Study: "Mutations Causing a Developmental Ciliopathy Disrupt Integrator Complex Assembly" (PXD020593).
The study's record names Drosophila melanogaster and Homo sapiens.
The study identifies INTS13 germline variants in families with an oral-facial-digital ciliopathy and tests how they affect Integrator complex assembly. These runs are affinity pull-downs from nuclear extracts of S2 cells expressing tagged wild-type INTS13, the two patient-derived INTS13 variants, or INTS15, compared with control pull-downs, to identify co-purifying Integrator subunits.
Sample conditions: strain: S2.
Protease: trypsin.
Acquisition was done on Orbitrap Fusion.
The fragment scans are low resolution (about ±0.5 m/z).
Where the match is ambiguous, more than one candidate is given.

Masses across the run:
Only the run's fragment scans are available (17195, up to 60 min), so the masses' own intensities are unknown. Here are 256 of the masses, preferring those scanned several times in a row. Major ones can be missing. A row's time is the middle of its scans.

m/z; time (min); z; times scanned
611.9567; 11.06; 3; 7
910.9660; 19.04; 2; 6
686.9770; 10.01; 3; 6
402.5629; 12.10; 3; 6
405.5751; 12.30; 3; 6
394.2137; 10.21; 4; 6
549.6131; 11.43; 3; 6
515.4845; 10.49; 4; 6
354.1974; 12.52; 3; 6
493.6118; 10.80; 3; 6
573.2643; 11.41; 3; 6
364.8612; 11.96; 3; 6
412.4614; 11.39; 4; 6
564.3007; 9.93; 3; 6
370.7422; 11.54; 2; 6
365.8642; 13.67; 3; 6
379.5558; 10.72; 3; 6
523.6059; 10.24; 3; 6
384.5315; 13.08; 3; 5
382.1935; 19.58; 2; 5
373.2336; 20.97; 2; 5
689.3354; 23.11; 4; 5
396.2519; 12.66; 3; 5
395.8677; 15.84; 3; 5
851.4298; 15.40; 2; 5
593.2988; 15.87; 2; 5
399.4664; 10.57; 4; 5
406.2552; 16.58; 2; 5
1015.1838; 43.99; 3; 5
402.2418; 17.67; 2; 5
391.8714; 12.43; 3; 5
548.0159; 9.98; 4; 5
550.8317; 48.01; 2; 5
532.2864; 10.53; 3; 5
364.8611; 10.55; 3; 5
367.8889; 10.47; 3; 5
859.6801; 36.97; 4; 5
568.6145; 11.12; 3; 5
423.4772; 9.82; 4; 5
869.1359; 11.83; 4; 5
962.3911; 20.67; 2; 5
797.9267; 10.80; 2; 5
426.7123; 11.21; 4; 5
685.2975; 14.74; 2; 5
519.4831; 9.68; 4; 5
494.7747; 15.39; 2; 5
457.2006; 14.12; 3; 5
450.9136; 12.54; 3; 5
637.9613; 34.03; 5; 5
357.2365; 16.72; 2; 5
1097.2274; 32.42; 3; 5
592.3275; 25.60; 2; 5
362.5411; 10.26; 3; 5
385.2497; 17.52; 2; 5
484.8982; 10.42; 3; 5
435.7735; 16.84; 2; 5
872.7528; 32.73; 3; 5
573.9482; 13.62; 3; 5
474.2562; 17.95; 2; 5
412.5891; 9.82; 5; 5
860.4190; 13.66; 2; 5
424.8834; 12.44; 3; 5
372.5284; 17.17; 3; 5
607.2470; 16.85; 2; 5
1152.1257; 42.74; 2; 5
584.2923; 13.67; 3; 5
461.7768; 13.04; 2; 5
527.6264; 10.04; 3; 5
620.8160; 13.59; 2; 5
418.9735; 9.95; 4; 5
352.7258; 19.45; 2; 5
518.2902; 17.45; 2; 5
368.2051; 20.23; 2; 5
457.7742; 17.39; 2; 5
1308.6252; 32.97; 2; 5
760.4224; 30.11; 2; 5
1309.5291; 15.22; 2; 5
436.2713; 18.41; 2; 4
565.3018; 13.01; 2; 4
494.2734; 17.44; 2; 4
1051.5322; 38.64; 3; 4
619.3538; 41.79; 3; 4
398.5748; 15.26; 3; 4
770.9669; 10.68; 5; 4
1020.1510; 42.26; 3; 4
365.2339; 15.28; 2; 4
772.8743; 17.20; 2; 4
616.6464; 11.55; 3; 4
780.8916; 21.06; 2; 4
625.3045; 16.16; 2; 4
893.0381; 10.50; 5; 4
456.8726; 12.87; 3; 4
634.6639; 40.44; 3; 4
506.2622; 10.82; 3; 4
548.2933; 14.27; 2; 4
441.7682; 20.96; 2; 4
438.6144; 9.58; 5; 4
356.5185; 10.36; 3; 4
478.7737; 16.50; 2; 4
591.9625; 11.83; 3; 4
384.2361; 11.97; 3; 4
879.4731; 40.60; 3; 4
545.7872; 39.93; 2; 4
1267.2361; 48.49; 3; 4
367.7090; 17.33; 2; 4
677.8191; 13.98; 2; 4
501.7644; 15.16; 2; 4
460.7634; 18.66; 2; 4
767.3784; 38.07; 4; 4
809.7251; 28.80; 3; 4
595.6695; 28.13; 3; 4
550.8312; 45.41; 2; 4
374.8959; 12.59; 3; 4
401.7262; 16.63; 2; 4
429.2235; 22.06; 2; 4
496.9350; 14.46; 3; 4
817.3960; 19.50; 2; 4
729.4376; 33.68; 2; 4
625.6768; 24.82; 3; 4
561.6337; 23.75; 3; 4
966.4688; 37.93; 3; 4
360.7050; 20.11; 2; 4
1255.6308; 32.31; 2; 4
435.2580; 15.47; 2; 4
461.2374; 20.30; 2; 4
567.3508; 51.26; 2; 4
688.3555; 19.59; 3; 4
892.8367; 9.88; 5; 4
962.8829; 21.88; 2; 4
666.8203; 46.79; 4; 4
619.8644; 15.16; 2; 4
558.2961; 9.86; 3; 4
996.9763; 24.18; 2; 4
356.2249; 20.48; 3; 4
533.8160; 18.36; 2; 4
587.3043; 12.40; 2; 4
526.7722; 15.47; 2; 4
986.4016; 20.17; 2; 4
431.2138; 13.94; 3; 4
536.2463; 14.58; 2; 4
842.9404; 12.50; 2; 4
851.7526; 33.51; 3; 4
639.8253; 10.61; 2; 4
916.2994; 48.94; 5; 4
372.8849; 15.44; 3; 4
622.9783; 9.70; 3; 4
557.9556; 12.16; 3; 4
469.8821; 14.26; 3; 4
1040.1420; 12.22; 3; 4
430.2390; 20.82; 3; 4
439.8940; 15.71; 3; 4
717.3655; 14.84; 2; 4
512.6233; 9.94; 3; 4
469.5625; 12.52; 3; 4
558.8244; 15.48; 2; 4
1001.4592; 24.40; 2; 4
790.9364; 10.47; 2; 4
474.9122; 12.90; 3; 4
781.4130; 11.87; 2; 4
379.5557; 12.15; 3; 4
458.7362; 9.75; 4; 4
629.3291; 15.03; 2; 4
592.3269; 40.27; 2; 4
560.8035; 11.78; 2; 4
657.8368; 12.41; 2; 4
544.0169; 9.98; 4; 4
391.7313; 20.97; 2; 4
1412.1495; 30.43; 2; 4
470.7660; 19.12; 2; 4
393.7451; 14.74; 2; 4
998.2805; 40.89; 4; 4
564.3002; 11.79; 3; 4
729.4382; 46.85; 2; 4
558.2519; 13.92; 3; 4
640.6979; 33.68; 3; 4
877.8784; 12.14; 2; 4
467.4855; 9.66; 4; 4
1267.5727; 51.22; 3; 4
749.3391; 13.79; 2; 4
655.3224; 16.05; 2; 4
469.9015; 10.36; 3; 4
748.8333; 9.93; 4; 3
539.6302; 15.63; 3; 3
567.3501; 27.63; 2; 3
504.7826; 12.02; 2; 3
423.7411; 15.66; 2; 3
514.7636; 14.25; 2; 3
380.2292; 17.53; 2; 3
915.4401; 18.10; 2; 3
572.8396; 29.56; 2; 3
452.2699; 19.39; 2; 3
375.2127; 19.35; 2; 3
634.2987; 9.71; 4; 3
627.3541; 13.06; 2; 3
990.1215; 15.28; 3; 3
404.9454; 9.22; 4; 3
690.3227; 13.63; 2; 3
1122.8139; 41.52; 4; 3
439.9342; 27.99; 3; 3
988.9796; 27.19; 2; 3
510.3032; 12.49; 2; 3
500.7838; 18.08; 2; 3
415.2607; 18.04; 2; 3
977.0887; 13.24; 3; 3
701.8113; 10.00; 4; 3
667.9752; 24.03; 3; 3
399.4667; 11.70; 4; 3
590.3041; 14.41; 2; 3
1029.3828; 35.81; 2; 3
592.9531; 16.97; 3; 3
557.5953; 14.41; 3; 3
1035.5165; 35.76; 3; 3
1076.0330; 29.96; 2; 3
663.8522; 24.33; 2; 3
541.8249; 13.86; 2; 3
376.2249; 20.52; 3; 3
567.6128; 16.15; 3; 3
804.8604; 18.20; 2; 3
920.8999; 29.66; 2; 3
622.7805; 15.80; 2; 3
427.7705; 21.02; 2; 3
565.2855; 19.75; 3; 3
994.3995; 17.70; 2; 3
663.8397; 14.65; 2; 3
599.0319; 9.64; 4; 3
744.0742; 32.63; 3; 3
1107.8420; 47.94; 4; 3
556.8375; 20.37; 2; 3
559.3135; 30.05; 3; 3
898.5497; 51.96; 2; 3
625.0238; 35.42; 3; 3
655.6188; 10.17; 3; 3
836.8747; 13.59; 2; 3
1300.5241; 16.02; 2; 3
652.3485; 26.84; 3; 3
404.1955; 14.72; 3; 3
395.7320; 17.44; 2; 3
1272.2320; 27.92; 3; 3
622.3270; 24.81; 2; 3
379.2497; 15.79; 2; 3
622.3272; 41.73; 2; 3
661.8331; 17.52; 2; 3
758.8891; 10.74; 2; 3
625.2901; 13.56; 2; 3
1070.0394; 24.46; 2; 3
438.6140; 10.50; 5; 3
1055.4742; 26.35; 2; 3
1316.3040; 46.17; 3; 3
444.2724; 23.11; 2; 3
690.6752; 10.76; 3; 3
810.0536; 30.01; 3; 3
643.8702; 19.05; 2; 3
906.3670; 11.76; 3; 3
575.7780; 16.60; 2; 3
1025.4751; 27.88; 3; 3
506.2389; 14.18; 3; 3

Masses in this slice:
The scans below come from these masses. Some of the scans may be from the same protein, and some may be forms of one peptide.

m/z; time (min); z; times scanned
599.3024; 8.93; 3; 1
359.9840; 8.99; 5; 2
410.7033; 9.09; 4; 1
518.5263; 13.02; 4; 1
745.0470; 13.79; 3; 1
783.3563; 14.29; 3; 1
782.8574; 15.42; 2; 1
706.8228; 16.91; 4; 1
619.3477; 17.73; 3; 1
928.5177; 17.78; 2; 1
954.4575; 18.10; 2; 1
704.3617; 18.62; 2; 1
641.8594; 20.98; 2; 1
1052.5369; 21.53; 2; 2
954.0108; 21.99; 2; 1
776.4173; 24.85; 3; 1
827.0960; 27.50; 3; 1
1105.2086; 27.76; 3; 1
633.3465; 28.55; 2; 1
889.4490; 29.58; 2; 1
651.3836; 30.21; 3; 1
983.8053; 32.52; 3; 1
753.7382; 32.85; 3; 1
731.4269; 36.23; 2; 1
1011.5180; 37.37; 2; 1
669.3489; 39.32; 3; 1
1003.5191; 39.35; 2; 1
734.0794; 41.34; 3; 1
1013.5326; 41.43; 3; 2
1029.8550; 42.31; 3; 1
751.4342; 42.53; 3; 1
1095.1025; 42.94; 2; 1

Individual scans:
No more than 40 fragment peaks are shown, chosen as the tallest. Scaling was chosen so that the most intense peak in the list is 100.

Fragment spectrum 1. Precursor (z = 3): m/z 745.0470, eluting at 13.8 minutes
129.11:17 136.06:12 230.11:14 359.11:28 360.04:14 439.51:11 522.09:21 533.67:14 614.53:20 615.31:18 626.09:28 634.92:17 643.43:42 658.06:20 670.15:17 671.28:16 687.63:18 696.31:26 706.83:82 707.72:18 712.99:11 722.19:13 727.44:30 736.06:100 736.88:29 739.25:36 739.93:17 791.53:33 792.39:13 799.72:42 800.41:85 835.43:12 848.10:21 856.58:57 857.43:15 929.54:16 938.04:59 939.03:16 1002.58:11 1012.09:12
Peaks accounted for:
imm(Y): 136.06
b3: 230.11
b4: 359.11
b5: 522.09
y14³⁺: 533.67
y11²⁺: 643.43
y19³⁺: 706.83
y13²⁺: 736.06
parent-H2O³⁺: 739.25
y14²⁺: 800.41
y15²⁺: 856.58
y16²⁺: 938.04
y17²⁺: 1002.58
Call: DGGEYIQGQGPPRPQQPRPR, probability 0.90

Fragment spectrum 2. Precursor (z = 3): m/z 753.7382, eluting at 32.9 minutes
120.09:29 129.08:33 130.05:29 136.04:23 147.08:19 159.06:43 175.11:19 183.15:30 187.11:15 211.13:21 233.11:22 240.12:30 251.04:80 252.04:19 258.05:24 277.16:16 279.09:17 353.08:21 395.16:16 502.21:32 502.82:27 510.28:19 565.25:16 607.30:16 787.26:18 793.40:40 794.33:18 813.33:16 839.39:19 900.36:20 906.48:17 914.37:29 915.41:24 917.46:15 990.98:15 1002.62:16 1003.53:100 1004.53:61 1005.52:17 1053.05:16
Peaks accounted for:
imm(F): 120.09
y1-H2O: 129.08
y1: 147.08
imm(W): 159.06
b2-H2O: 240.12
b2: 258.05
y2-NH3: 277.16
b5²⁺: 279.09
b3-H2O: 353.08
y3: 395.16
y9²⁺: 502.21
y5: 607.30
y7: 793.40
y7+i: 794.33
y8: 906.48
b8: 914.37
y9: 1003.53
y9+i: 1004.53
Call: EQIGKNEDGWVPLSVLVTFK, probability 0.90

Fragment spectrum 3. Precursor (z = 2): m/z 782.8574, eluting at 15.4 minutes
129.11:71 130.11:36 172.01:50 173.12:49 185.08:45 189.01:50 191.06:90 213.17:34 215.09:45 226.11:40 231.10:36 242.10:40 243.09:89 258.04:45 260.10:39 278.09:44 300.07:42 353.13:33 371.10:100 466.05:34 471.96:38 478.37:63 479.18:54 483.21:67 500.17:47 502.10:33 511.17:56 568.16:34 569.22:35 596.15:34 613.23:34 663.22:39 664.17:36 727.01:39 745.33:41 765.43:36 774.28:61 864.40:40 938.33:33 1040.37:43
Peaks accounted for:
b2: 172.01
y2: 191.06
a3: 215.09
b3: 243.09
y3: 278.09
b4-H2O: 353.13
b4: 371.10
b5: 500.17
b6: 613.23
Call: NGAQELQNTTTESTA, probability 0.99

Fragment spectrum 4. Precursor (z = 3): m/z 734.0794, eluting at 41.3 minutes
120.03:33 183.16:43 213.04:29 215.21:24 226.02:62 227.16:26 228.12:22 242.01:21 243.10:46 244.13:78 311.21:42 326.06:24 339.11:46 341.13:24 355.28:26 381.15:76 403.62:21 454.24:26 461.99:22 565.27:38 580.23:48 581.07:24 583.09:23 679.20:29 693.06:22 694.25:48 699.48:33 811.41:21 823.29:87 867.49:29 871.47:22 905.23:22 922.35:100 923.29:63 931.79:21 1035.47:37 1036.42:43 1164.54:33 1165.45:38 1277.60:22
Peaks accounted for:
b3: 226.02
y2: 244.13
b4: 339.11
y3: 381.15
y8²⁺ or b9²⁺: 461.99
y5: 565.27
b6: 580.23
b6+i: 581.07
b11²⁺ or y10²⁺: 583.09
y6: 694.25
y14²⁺: 811.41
y7: 823.29
y15²⁺: 867.49
y8: 922.35
y8+i: 923.29
y16²⁺: 931.79
y9: 1035.47
y18²⁺ or b10: 1036.42
y10: 1164.54
b11: 1165.45
y11: 1277.60
Call: AGPLQLIETIEIVEEALHPK, probability 0.99

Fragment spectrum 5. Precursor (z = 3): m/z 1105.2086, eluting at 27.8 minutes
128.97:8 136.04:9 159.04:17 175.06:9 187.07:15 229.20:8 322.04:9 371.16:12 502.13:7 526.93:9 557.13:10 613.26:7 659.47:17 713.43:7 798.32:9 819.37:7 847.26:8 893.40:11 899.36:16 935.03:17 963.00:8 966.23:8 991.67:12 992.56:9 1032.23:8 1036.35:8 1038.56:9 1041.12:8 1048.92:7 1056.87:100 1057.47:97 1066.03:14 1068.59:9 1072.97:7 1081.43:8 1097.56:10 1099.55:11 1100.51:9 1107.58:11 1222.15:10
Peaks accounted for:
a2: 159.04
y1: 175.06
b2: 187.07
y3: 371.16
y5 or y11²⁺: 557.13
y8: 798.32
y9: 899.36
y19²⁺: 935.03
b19²⁺: 966.23
y20²⁺: 991.67
y21²⁺: 1041.12
b21-H2O²⁺: 1056.87
b21²⁺: 1066.03
y22-H2O²⁺: 1081.43
Call: SVGDGEVVEFDVVIGEKGNEAANVTGPSGEPVR, probability 0.90

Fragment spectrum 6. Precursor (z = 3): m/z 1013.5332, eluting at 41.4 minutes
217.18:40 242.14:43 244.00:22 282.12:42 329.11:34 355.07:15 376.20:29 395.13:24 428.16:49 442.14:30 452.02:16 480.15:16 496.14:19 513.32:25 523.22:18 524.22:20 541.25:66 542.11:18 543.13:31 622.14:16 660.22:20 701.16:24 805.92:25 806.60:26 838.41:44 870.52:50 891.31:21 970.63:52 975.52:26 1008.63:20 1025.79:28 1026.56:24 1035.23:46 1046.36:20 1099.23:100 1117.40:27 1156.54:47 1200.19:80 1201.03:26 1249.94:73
Peaks accounted for:
b3-H2O: 282.12
y3: 376.20
b4: 428.16
a5: 513.32
b5-H2O: 523.22
b5-NH3 or y9²⁺: 524.22
b5: 541.25
b5+i: 542.11
y13²⁺: 701.16
y15²⁺: 805.92
y7: 838.41
y16²⁺: 870.52
y18²⁺: 970.63
y8: 975.52
y19²⁺: 1035.23
y9: 1046.36
y21²⁺: 1099.23
y10: 1117.40
y22²⁺: 1156.54
y23²⁺: 1200.19
y24²⁺: 1249.94
Call: VSLQIVSDGAETVEPLLAVAAHFVTDSNR, probability 0.99

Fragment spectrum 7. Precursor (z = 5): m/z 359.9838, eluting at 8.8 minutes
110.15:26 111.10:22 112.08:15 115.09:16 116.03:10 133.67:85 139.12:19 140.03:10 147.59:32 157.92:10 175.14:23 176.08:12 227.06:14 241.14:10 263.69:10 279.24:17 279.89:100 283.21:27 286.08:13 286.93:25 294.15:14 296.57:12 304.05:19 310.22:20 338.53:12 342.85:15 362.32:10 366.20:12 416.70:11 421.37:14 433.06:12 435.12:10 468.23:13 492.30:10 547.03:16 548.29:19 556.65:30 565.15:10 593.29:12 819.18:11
Peaks accounted for:
imm(H): 110.15
b2²⁺: 147.59
y1-NH3: 157.92
y1: 175.14
y2-H2O: 286.08
b2: 294.15
y2: 304.05
b5²⁺: 338.53
y5²⁺: 342.85
y3: 433.06
y4: 547.03
b9²⁺: 556.65
Call: RHPERPIPEHNEER, probability 0.99

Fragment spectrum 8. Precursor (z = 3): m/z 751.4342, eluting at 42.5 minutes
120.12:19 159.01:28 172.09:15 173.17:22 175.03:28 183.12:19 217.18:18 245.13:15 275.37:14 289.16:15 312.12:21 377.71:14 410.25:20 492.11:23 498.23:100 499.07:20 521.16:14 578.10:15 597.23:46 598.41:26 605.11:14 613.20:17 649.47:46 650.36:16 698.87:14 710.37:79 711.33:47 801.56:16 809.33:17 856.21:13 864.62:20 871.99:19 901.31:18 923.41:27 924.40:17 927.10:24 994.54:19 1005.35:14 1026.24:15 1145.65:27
Peaks accounted for:
imm(F): 120.12
y1: 175.03
a2: 217.18
b2: 245.13
y4 or b5: 498.23
y5: 597.23
y6: 710.37
y6+i: 711.33
y7: 809.33
y8: 923.41
y8+i: 924.40
y9: 994.54
b12: 1145.65
Call: MLPGVGVFGTGEIANVLVPLLR, probability 0.99

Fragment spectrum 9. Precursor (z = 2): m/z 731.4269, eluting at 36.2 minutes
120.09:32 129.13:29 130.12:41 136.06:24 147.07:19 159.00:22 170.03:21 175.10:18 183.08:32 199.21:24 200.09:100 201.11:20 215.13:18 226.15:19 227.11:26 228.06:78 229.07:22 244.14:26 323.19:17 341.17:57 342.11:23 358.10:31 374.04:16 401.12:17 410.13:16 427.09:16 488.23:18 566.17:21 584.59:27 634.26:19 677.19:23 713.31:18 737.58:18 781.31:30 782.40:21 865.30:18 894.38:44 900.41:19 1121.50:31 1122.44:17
Peaks accounted for:
imm(F): 120.09
imm(Y): 136.06
y1: 147.07
a2: 200.09
y2-H2O: 226.15
y2-NH3: 227.11
b2: 228.06
y2: 244.14
b3-H2O: 323.19
b3: 341.17
y3: 358.10
a4: 427.09
y5: 634.26
y6: 781.31
y7: 894.38
y9: 1121.50
y9+i: 1122.44
Call: NLLNILFIYNPK, probability 0.99

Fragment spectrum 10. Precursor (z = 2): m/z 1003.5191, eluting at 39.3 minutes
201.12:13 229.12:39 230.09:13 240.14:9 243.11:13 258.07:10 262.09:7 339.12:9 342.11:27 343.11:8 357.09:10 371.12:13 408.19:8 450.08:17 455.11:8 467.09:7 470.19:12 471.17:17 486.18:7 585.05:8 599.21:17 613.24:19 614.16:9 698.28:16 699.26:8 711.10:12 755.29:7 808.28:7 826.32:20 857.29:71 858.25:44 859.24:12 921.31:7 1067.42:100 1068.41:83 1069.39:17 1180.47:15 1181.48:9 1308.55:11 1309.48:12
Peaks accounted for:
a2: 201.12
b2: 229.12
y2: 262.09
b3: 342.11
y4: 450.08
b4: 471.17
b5: 599.21
y5: 613.24
y5+i: 614.16
b6: 698.28
b6+i: 699.26
b7: 755.29
b8-H2O: 808.28
b8: 826.32
y7: 857.29
y7+i: 858.25
b9-H2O: 921.31
y9: 1067.42
y9+i: 1068.41
y10: 1180.47
y10+i: 1181.48
y12: 1308.55
Call: DLIEQVGAIPLPFYGMDK, probability 0.99

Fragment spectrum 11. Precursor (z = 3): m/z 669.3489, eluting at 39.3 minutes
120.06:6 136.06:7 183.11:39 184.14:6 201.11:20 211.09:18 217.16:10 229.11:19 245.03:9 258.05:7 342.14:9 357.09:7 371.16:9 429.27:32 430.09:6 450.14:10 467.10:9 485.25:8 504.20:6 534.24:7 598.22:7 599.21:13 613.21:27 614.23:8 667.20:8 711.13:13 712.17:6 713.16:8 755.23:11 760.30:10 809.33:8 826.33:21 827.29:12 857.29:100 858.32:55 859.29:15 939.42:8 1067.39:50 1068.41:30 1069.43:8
The same neutral mass as scan 10, at another charge and at about the same time. Shared peaks include that scan's b3, b5, b7, b8, y4, y5, y7 and y9.
Peaks accounted for:
imm(F): 120.06
imm(Y): 136.06
a2: 201.11
b2-H2O: 211.09
b2: 229.11
y2-NH3: 245.03
b3: 342.14
y7²⁺: 429.27
y4: 450.14
y9²⁺: 534.24
b5: 599.21
y5: 613.21
y5+i: 614.23
b7: 755.23
y6: 760.30
b8-NH3: 809.33
b8: 826.33
b8+i: 827.29
y7: 857.29
y7+i: 858.32
b9: 939.42
y9: 1067.39
y9+i: 1068.41
Call: DLIEQVGAIPLPFYGMDK, probability 0.99

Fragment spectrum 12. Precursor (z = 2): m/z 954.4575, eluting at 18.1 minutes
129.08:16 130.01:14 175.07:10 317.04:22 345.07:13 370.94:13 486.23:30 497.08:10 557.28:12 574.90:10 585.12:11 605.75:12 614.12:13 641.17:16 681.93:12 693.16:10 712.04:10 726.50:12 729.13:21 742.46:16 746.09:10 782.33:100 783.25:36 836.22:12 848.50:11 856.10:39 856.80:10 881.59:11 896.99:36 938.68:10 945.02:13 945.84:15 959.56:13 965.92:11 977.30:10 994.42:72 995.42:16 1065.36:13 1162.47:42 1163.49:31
Peaks accounted for:
y1: 175.07
b3: 317.04
y4: 486.23
y5: 557.28
b6-H2O: 614.12
b7-NH3: 729.13
b7: 746.09
y7: 782.33
y7+i: 783.25
y9: 994.42
y9+i: 995.42
y10: 1065.36
y11: 1162.47
y11+i: 1163.49
Call: SNDVDTNPAPDPQAPITR, probability 0.99

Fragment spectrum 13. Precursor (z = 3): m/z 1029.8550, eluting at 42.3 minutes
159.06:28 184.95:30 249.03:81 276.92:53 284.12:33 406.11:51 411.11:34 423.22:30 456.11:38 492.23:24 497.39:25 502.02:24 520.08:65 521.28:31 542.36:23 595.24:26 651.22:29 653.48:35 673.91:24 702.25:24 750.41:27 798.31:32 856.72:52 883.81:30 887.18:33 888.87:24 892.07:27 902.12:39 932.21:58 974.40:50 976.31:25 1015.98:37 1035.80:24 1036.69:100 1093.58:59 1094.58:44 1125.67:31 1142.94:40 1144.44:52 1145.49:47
Peaks accounted for:
imm(W): 159.06
a2: 249.03
b2: 276.92
b3: 406.11
y3: 423.22
b4-H2O: 502.02
b4: 520.08
y5: 651.22
y6: 750.41
y22³⁺: 856.72
y7: 887.18
y23-H2O³⁺: 888.87
b7: 902.12
y8: 974.40
y18²⁺: 1036.69
y19²⁺: 1093.58
y20²⁺: 1142.94
y10: 1144.44
y10+i: 1145.49
Call: M[Oxidation]EENPWVNPIAEQYLLGISHVIDYLK, probability 0.90

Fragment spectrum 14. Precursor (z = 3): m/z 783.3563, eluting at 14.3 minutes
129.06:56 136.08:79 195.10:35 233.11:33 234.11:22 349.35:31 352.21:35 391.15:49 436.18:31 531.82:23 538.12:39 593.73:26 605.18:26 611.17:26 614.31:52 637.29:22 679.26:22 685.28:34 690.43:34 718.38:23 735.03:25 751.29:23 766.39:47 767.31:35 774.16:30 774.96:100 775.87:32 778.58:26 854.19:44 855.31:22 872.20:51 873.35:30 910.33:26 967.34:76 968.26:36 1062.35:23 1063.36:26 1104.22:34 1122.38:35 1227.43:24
Peaks accounted for: no assignments
Call: unassigned

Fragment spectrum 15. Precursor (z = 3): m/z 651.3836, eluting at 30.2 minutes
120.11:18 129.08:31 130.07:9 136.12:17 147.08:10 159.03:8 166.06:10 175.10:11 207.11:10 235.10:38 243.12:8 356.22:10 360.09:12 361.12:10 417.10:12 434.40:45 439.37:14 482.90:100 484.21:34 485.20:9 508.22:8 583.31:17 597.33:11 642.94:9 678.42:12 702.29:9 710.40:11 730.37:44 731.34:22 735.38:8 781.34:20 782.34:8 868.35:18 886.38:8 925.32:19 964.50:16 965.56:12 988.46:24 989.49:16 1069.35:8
Peaks accounted for:
imm(F): 120.11
imm(Y): 136.12
y1: 175.10
b4²⁺ or y4²⁺: 243.12
b6²⁺: 356.22
y7²⁺: 434.40
y8²⁺: 482.90
y4 or b4: 484.21
y5: 583.31
b5: 597.33
y11²⁺: 678.42
b6: 710.40
y6: 730.37
y6+i: 731.34
y12²⁺ or b12²⁺: 735.38
y8: 964.50
y8+i: 965.56
b8: 988.46
b8+i: 989.49
Call: KLELLLYDPHFVPVLR, probability 0.99

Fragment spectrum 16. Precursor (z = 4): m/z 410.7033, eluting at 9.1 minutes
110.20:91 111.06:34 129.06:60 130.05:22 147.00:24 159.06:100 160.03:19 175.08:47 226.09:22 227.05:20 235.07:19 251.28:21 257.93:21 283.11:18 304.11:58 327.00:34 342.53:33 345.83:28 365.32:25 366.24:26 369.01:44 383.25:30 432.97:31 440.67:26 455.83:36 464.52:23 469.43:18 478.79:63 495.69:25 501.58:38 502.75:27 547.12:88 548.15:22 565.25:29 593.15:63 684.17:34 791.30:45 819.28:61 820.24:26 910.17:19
Compared with scan 7, the neutral mass is about 156.10 Da lighter. Recurring here: that scan's y1, y2, y3, y4 and y5²⁺. Shifted by that mass, divided by the ion's charge: that scan's b9²⁺ to 478.79 (b8²⁺ here).
Peaks accounted for:
imm(H): 110.20
y1: 175.08
b2: 235.07
y2: 304.11
y5²⁺: 342.53
b9³⁺ or b6²⁺: 365.32
y3: 432.97
y7²⁺: 455.83
b8²⁺: 478.79
y12³⁺: 501.58
y4: 547.12
y4+i: 548.15
y5: 684.17
y7: 910.17
Call: HPERPIPEHNEER, probability 0.99

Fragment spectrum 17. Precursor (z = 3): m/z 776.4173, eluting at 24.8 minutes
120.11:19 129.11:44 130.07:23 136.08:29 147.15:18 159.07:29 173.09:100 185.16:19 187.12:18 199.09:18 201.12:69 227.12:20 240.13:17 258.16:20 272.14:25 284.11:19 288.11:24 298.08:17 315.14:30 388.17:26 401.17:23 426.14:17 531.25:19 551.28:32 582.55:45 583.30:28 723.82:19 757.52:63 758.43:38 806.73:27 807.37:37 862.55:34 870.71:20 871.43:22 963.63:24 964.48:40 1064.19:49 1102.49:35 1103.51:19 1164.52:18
Peaks accounted for:
y1-H2O: 129.11
imm(Y): 136.08
y1: 147.15
imm(W): 159.07
a2: 173.09
b2: 201.12
y2-NH3: 258.16
b3: 272.14
y3: 388.17
b4: 401.17
y4: 551.28
y13²⁺: 757.52
y14²⁺: 807.37
b8: 871.43
y16²⁺: 964.48
y18²⁺: 1064.19
y9: 1102.49
y9+i: 1103.51
Call: SIAEWQVGPEKPQNIVYLQK, probability 0.99

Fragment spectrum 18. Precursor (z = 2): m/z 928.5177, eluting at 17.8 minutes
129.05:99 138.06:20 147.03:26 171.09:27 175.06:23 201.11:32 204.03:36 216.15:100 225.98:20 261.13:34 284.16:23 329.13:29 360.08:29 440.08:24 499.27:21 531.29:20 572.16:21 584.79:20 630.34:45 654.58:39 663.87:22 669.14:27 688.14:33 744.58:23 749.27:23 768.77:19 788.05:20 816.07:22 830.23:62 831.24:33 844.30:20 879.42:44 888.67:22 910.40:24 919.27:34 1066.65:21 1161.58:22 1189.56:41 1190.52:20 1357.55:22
Peaks accounted for:
y1-H2O: 129.05
y1: 147.03
b2: 171.09
y2: 261.13
b3: 284.16
y3: 360.08
b5: 499.27
b11²⁺: 584.79
b13²⁺: 663.87
y7: 688.14
parent-H2O²⁺: 919.27
y11: 1189.56
y11+i: 1190.52
y13: 1357.55
Call: AVISKPAPQFEGTAVVNK, probability 0.99

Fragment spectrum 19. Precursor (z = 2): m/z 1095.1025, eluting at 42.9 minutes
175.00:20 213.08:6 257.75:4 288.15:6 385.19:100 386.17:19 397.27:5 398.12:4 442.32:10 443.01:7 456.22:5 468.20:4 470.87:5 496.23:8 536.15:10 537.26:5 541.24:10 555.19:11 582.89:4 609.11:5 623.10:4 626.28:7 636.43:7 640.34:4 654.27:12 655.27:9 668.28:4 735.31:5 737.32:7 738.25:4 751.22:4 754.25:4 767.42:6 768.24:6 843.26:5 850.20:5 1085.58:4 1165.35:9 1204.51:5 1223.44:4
Peaks accounted for: no assignments
Call: unassigned

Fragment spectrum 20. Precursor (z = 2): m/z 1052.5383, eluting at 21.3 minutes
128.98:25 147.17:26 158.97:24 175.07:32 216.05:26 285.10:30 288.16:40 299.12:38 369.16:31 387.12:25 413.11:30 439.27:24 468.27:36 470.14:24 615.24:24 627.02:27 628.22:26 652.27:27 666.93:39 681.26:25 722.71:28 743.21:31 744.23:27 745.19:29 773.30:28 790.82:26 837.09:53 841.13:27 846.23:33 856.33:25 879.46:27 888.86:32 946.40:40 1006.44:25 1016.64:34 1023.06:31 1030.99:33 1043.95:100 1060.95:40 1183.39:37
Peaks accounted for:
y1: 175.07
y2: 288.16
b3: 299.12
a7: 745.19
b7: 773.30
parent-H2O²⁺: 1043.95
Call: NAIVVFEGAPETSSREEIR, probability 0.60

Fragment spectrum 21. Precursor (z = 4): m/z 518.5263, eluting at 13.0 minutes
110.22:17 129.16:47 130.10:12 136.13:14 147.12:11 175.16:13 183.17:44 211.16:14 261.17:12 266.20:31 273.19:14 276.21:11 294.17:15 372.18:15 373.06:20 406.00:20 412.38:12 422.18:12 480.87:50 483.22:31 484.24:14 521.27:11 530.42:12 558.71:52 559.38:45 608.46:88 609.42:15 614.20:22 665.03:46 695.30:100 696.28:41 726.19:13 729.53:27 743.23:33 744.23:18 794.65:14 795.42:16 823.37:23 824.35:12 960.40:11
Peaks accounted for:
y1: 175.16
a2: 183.17
b2: 211.16
y2: 276.21
y10³⁺: 373.06
y11³⁺: 406.00
y7²⁺: 412.38
b5: 483.22
y9-H2O²⁺: 521.27
y9²⁺: 530.42
y10²⁺: 558.71
y11²⁺: 608.46
b6: 614.20
y12²⁺: 665.03
y6: 695.30
y6+i: 696.28
b7-NH3: 726.19
y13²⁺: 729.53
b7: 743.23
b7+i: 744.23
y14²⁺: 795.42
y7: 823.37
y7+i: 824.35
y8: 960.40
Call: PISGQMEIVGVHKPQHGTR, probability 0.99

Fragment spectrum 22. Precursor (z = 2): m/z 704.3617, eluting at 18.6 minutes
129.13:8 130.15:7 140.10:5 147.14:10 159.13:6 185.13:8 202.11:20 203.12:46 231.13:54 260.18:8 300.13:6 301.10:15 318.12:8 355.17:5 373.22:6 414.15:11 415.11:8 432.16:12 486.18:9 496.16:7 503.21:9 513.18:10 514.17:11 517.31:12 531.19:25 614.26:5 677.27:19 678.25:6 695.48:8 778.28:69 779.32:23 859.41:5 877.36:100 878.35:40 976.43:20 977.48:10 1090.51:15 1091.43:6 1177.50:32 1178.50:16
Peaks accounted for:
y1-H2O: 129.13
y1: 147.14
a2: 203.12
b2: 231.13
y2: 260.18
b3-H2O: 300.13
b3: 318.12
y3-H2O: 355.17
y3: 373.22
b4-H2O: 414.15
b4: 432.16
a5: 503.21
b5-H2O: 513.18
b5-NH3: 514.17
y5: 517.31
b5: 531.19
y6: 677.27
y6+i: 678.25
parent-H2O²⁺: 695.48
y7: 778.28
y7+i: 779.32
y8-H2O: 859.41
y8: 877.36
y8+i: 878.35
y9: 976.43
y9+i: 977.48
y10: 1090.51
y10+i: 1091.43
y11: 1177.50
y11+i: 1178.50
Call: TESNVVTC[Carbamidomethyl]GSILK, probability 0.99

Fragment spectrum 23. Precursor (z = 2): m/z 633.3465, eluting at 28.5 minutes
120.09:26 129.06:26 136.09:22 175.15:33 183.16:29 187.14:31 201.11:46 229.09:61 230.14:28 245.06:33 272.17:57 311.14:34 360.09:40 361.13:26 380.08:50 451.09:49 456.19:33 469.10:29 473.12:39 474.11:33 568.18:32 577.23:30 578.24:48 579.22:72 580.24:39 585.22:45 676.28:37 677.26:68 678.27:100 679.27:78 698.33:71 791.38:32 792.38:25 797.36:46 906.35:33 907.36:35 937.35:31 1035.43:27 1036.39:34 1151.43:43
Peaks accounted for:
y1: 175.15
b2: 183.16
y2: 272.17
b3: 311.14
b4-H2O: 380.08
b5-H2O: 451.09
y4: 456.19
b5: 469.10
b6: 568.18
y11²⁺: 578.24
y5: 585.22
y6: 698.33
y7: 797.36
Call: [Gln->pyro-Glu]-QAQSAVLEAIPR, probability 0.99

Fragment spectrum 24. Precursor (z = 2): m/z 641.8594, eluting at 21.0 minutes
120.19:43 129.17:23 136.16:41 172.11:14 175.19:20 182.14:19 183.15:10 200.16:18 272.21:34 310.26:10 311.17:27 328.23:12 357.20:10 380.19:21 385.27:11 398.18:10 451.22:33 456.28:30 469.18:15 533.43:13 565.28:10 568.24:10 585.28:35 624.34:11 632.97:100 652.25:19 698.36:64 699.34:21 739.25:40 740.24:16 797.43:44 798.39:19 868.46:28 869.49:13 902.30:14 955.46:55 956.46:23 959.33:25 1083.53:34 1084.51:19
Relative to scan 23, the neutral mass is about 17.03 Da heavier. Shared peaks include that scan's y1, y2, y4, y6 and y7. Shifted by that mass: that scan's b2 to 200.16, b3 to 328.23.
Peaks accounted for:
a2: 172.11
y1: 175.19
b2-H2O: 182.14
b2: 200.16
y2: 272.21
b3-H2O: 310.26
b3-NH3: 311.17
b3: 328.23
y3: 385.27
b4-NH3: 398.18
y4: 456.28
b5-NH3: 469.18
y10-H2O²⁺: 533.43
b6-NH3 or y5-NH3: 568.24
y5 or b6: 585.28
parent-H2O²⁺: 632.97
y6: 698.36
y6+i: 699.34
y7: 797.43
y7+i: 798.39
y8: 868.46
y8+i: 869.49
y9: 955.46
y9+i: 956.46
y10: 1083.53
y10+i: 1084.51
Call: QAQSAVLEAIPR, probability 0.99

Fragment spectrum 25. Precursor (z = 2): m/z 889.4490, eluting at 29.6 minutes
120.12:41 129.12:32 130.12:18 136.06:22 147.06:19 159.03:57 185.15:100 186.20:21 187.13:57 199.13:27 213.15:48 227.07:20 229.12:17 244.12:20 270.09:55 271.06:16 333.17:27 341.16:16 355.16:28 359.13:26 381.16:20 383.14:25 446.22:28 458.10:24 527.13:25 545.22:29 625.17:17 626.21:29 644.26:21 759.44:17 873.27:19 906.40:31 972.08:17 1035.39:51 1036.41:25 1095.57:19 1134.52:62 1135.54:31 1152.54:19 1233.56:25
Peaks accounted for:
imm(F): 120.12
y1-H2O: 129.12
y1: 147.06
a2: 159.03
b2: 187.13
b3: 244.12
y3: 333.17
b4-H2O: 341.16
b4: 359.13
y4: 446.22
b6-H2O: 527.13
b6 or y5: 545.22
b7-H2O: 626.21
b7 or y6: 644.26
y7: 759.44
y8: 906.40
y9: 1035.39
y9+i: 1036.41
y10: 1134.52
y10+i: 1135.54
b12 or y11: 1233.56
Call: SVGDGEVVEFDVVIGEK, probability 0.99

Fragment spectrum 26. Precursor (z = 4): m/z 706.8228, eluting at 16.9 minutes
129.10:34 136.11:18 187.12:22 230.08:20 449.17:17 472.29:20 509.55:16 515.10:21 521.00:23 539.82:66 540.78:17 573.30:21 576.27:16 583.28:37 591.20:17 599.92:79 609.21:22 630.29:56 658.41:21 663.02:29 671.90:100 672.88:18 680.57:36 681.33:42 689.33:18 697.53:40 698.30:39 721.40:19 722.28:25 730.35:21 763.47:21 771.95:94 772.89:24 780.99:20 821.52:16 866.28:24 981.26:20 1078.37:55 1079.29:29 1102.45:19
Peaks accounted for:
y1-H2O: 129.10
imm(Y): 136.11
y2-NH3: 187.12
y5: 449.17
b14³⁺: 521.00
y11²⁺: 539.82
b10²⁺: 573.30
y12²⁺ or b16³⁺: 583.28
y6-H2O: 591.20
y6: 609.21
b11²⁺: 630.29
b12²⁺: 680.57
b13-H2O²⁺: 721.40
y7: 722.28
b13²⁺: 730.35
b14-H2O²⁺: 771.95
b14²⁺: 780.99
b15-H2O²⁺: 821.52
y9: 866.28
y10: 981.26
y11: 1078.37
y11+i: 1079.29
Call: NNHHGHN[Deamidated]GYLNTVTVSPDGSLC[Carbamidomethyl]TSGGK, probability 0.35 or NN[Deamidated]HHGHNGYLNTVTVSPDGSLC[Carbamidomethyl]TSGGK, probability 0.35 or N[Deamidated]NHHGHNGYLNTVTVSPDGSLC[Carbamidomethyl]TSGGK, probability 0.25

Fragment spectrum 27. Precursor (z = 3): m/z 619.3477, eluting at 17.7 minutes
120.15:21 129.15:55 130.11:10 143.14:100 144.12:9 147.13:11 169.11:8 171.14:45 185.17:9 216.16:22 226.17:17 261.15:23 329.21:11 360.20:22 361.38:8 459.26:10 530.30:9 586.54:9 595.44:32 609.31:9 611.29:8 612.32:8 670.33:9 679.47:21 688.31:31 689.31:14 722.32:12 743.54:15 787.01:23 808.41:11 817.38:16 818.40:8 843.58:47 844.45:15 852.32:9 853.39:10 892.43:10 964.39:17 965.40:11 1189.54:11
Same neutral mass as scan 18, at another charge and at about the same time. Shared peaks include that scan's b2, y1, y2, y3, y7 and y11.
Peaks accounted for:
imm(F): 120.15
y1-H2O: 129.15
a2: 143.14
y1: 147.13
b2: 171.14
y2: 261.15
y3: 360.20
y4: 459.26
y5: 530.30
y11²⁺: 595.44
y7-H2O or y13-H2O²⁺: 670.33
y13²⁺: 679.47
y7: 688.31
y7+i: 689.31
y14²⁺: 743.54
y15²⁺: 787.01
y8: 817.38
y8+i: 818.40
y16²⁺: 843.58
b9: 892.43
y9: 964.39
y9+i: 965.40
y11: 1189.54
Call: AVISKPAPQFEGTAVVNK, probability 0.99

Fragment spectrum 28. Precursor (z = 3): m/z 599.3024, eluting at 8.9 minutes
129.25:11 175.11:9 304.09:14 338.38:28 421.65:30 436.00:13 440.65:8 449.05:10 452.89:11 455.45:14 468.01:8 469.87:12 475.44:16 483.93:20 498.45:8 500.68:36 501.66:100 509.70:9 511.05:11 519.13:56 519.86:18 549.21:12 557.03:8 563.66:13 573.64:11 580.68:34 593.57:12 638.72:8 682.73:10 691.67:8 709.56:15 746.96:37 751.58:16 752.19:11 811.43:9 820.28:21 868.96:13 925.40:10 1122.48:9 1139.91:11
The same neutral mass as scan 7, at another charge and at about the same time. Recurring here: that scan's b9²⁺, y1 and y2.
Peaks accounted for:
a1: 129.25
y1: 175.11
y2: 304.09
b11³⁺ or y7²⁺: 455.45
b12³⁺: 498.45
y12³⁺: 501.66
b9²⁺: 557.03
parent-H2O³⁺: 593.57
y10²⁺: 638.72
b11²⁺: 682.73
b12²⁺: 746.96
y12²⁺: 752.19
b13²⁺ or y13-H2O²⁺: 811.43
y13²⁺: 820.28
Call: RHPERPIPEHNEER, probability 0.98

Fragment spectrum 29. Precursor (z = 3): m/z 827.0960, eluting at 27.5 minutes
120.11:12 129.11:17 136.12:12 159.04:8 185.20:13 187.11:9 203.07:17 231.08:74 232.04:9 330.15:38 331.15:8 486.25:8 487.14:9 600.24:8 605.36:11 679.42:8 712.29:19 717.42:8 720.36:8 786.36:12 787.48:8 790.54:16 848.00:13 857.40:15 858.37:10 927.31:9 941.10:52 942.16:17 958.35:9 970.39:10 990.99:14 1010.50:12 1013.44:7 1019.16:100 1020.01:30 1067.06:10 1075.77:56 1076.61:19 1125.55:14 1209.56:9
Peaks accounted for:
imm(F): 120.11
imm(W): 159.04
y3²⁺: 187.11
a2: 203.07
b2: 231.08
b3: 330.15
y8²⁺: 486.25
y4: 487.14
y5: 600.24
y19³⁺: 717.42
y6: 786.36
y6+i: 787.48
y13²⁺: 790.54
y14²⁺: 848.00
y7: 857.40
y7+i: 858.37
y16²⁺: 941.10
y8 or b10-NH3: 970.39
y17²⁺: 990.99
y18-NH3²⁺ or y18-H2O²⁺: 1010.50
y18²⁺: 1019.16
y19²⁺: 1075.77
y20²⁺: 1125.55
Call: TEVIGVSVDSHFTHLAWINTPR, probability 0.99

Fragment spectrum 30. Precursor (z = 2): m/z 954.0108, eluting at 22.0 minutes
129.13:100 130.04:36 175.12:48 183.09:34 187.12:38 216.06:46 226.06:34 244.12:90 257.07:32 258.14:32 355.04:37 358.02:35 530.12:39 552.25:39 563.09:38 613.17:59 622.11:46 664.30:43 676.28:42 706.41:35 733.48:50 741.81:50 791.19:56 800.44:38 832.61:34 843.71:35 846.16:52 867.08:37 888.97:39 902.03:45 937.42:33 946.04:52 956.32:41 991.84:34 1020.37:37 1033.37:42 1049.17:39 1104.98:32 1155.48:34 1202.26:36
Peaks accounted for:
y1-H2O: 129.13
y2-H2O: 226.06
y2 or a3: 244.12
y3: 358.02
y5: 530.12
b7-NH3: 676.28
y13²⁺ or b8-NH3: 733.48
Call: GTLIGHNGWVTQIATNPK, probability 0.60

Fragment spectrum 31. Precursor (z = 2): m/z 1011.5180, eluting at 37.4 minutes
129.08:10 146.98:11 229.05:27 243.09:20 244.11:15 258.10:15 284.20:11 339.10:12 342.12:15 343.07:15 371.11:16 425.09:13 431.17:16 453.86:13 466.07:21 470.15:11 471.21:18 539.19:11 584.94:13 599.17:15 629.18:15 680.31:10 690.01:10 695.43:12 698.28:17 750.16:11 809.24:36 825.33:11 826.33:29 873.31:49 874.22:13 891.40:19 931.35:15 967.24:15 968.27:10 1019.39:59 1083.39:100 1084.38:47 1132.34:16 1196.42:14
Compared with scan 11, this peptide measures about 16.00 Da heavier. Shared peaks include scan 11's b2, b3, b5 and b8. Shifted by that mass: scan 11's y4 to 466.07, y5 to 629.18, y7 to 873.31, y9 to 1083.39.
Peaks accounted for:
y1-H2O: 129.08
y1: 146.98
b2: 229.05
b3: 342.12
y4: 466.07
b4: 471.21
b5: 599.17
y5: 629.18
b6-H2O: 680.31
b6: 698.28
b8-NH3: 809.24
b8: 826.33
y7: 873.31
y7+i: 874.22
b10-NH3: 1019.39
y9: 1083.39
y9+i: 1084.38
y10: 1196.42
Call: DLIEQVGAIPLPFYGM[Oxidation]DK, probability 0.99

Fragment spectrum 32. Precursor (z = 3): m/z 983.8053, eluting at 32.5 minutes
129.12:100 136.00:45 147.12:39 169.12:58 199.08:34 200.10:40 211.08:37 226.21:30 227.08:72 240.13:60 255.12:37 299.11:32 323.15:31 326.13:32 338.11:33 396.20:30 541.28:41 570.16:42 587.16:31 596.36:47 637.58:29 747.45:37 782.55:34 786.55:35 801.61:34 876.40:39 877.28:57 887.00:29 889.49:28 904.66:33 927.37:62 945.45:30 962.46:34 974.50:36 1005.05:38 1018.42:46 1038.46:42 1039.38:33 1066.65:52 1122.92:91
Peaks accounted for: no assignments
Call: none found

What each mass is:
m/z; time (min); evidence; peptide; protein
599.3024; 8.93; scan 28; RHPERPIPEHNEER; La
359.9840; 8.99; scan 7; RHPERPIPEHNEER; La
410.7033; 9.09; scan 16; HPERPIPEHNEER; La
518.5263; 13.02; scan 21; PISGQMEIVGVHKPQHGTR; GH21273p (Q9VNA3)
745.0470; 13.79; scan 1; DGGEYIQGQGPPRPQQPRPR; yps
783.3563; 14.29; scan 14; unlabelled; -
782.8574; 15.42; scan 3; NGAQELQNTTTESTA; yps
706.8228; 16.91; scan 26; NNHHGHN[Deamidated]GYLNTVTVSPDGSLC[Carbamidomethyl]TSGGK (site uncertain); Rack1
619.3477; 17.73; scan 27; AVISKPAPQFEGTAVVNK; Prx4
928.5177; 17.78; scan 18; AVISKPAPQFEGTAVVNK; Prx4
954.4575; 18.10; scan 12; SNDVDTNPAPDPQAPITR; cdc2rk-RA
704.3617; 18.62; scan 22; TESNVVTC[Carbamidomethyl]GSILK; GH21273p (Q9VNA3)
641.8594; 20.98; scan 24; QAQSAVLEAIPR; CG1542
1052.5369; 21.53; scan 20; NAIVVFEGAPETSSREEIR (uncertain); La, if the peptide is right
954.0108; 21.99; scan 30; GTLIGHNGWVTQIATNPK (uncertain); Rack1, if the peptide is right
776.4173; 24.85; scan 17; SIAEWQVGPEKPQNIVYLQK; RE25260p (Q8SXT6)
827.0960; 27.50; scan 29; TEVIGVSVDSHFTHLAWINTPR; Prx4
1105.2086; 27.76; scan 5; SVGDGEVVEFDVVIGEKGNEAANVTGPSGEPVR; yps
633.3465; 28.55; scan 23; [Gln->pyro-Glu]-QAQSAVLEAIPR; CG1542
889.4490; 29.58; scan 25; SVGDGEVVEFDVVIGEK; yps
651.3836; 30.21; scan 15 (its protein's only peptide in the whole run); KLELLLYDPHFVPVLR; Ankle2 (rests on one peptide)
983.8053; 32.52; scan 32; unlabelled; -
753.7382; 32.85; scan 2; EQIGKNEDGWVPLSVLVTFK; La
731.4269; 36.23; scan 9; NLLNILFIYNPK; cdc2rk-RA
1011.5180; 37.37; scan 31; DLIEQVGAIPLPFYGM[Oxidation]DK; Clp
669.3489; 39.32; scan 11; DLIEQVGAIPLPFYGMDK; Clp
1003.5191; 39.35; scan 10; DLIEQVGAIPLPFYGMDK; Clp
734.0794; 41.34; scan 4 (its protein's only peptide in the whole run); AGPLQLIETIEIVEEALHPK; Grip163 (rests on one peptide)
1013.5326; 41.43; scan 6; VSLQIVSDGAETVEPLLAVAAHFVTDSNR; RE25260p (Q8SXT6)
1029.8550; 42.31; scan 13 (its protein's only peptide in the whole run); M[Oxidation]EENPWVNPIAEQYLLGISHVIDYLK; ics (rests on one peptide)
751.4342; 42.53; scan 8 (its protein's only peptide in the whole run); MLPGVGVFGTGEIANVLVPLLR; BcDNA.GH03377 (Q9Y153) (rests on one peptide)
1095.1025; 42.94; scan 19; unlabelled; -

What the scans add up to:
- Scans 1, 3, 5 and 25: 4 peptides of LD37574p (yps, Q95RE4). These scans cover residues 105-137, 300-319 and 338-352 of its 352 residues.
- Scans 2, 7, 16 and 28: 3 peptides of La protein homolog (La, P40796). These scans cover residues 75-94 and 129-142 of its 390 residues. Scan 20 may belong here too.
- Scans 6 and 17: 2 peptides of RE25260p (CG2396, Q8SXT6). These scans cover residues 146-165 and 290-318 of its 620 residues.
- Scans 9 and 12: 2 peptides of GM29110p (cdc2rk-RA, C6SUX7). These scans cover residues 12-29 and 318-329 of its 393 residues.
- Scans 18, 27 and 29: 2 peptides of thioredoxin-dependent peroxiredoxin (Prx4, Q9V3Q4). These scans cover residues 50-67 and 114-135 of its 242 residues.
- Scans 21 and 22: 2 peptides of GH21273p (BEST:LD29996, Q9VNA3). These scans cover residues 22-34 and 172-190 of its 216 residues.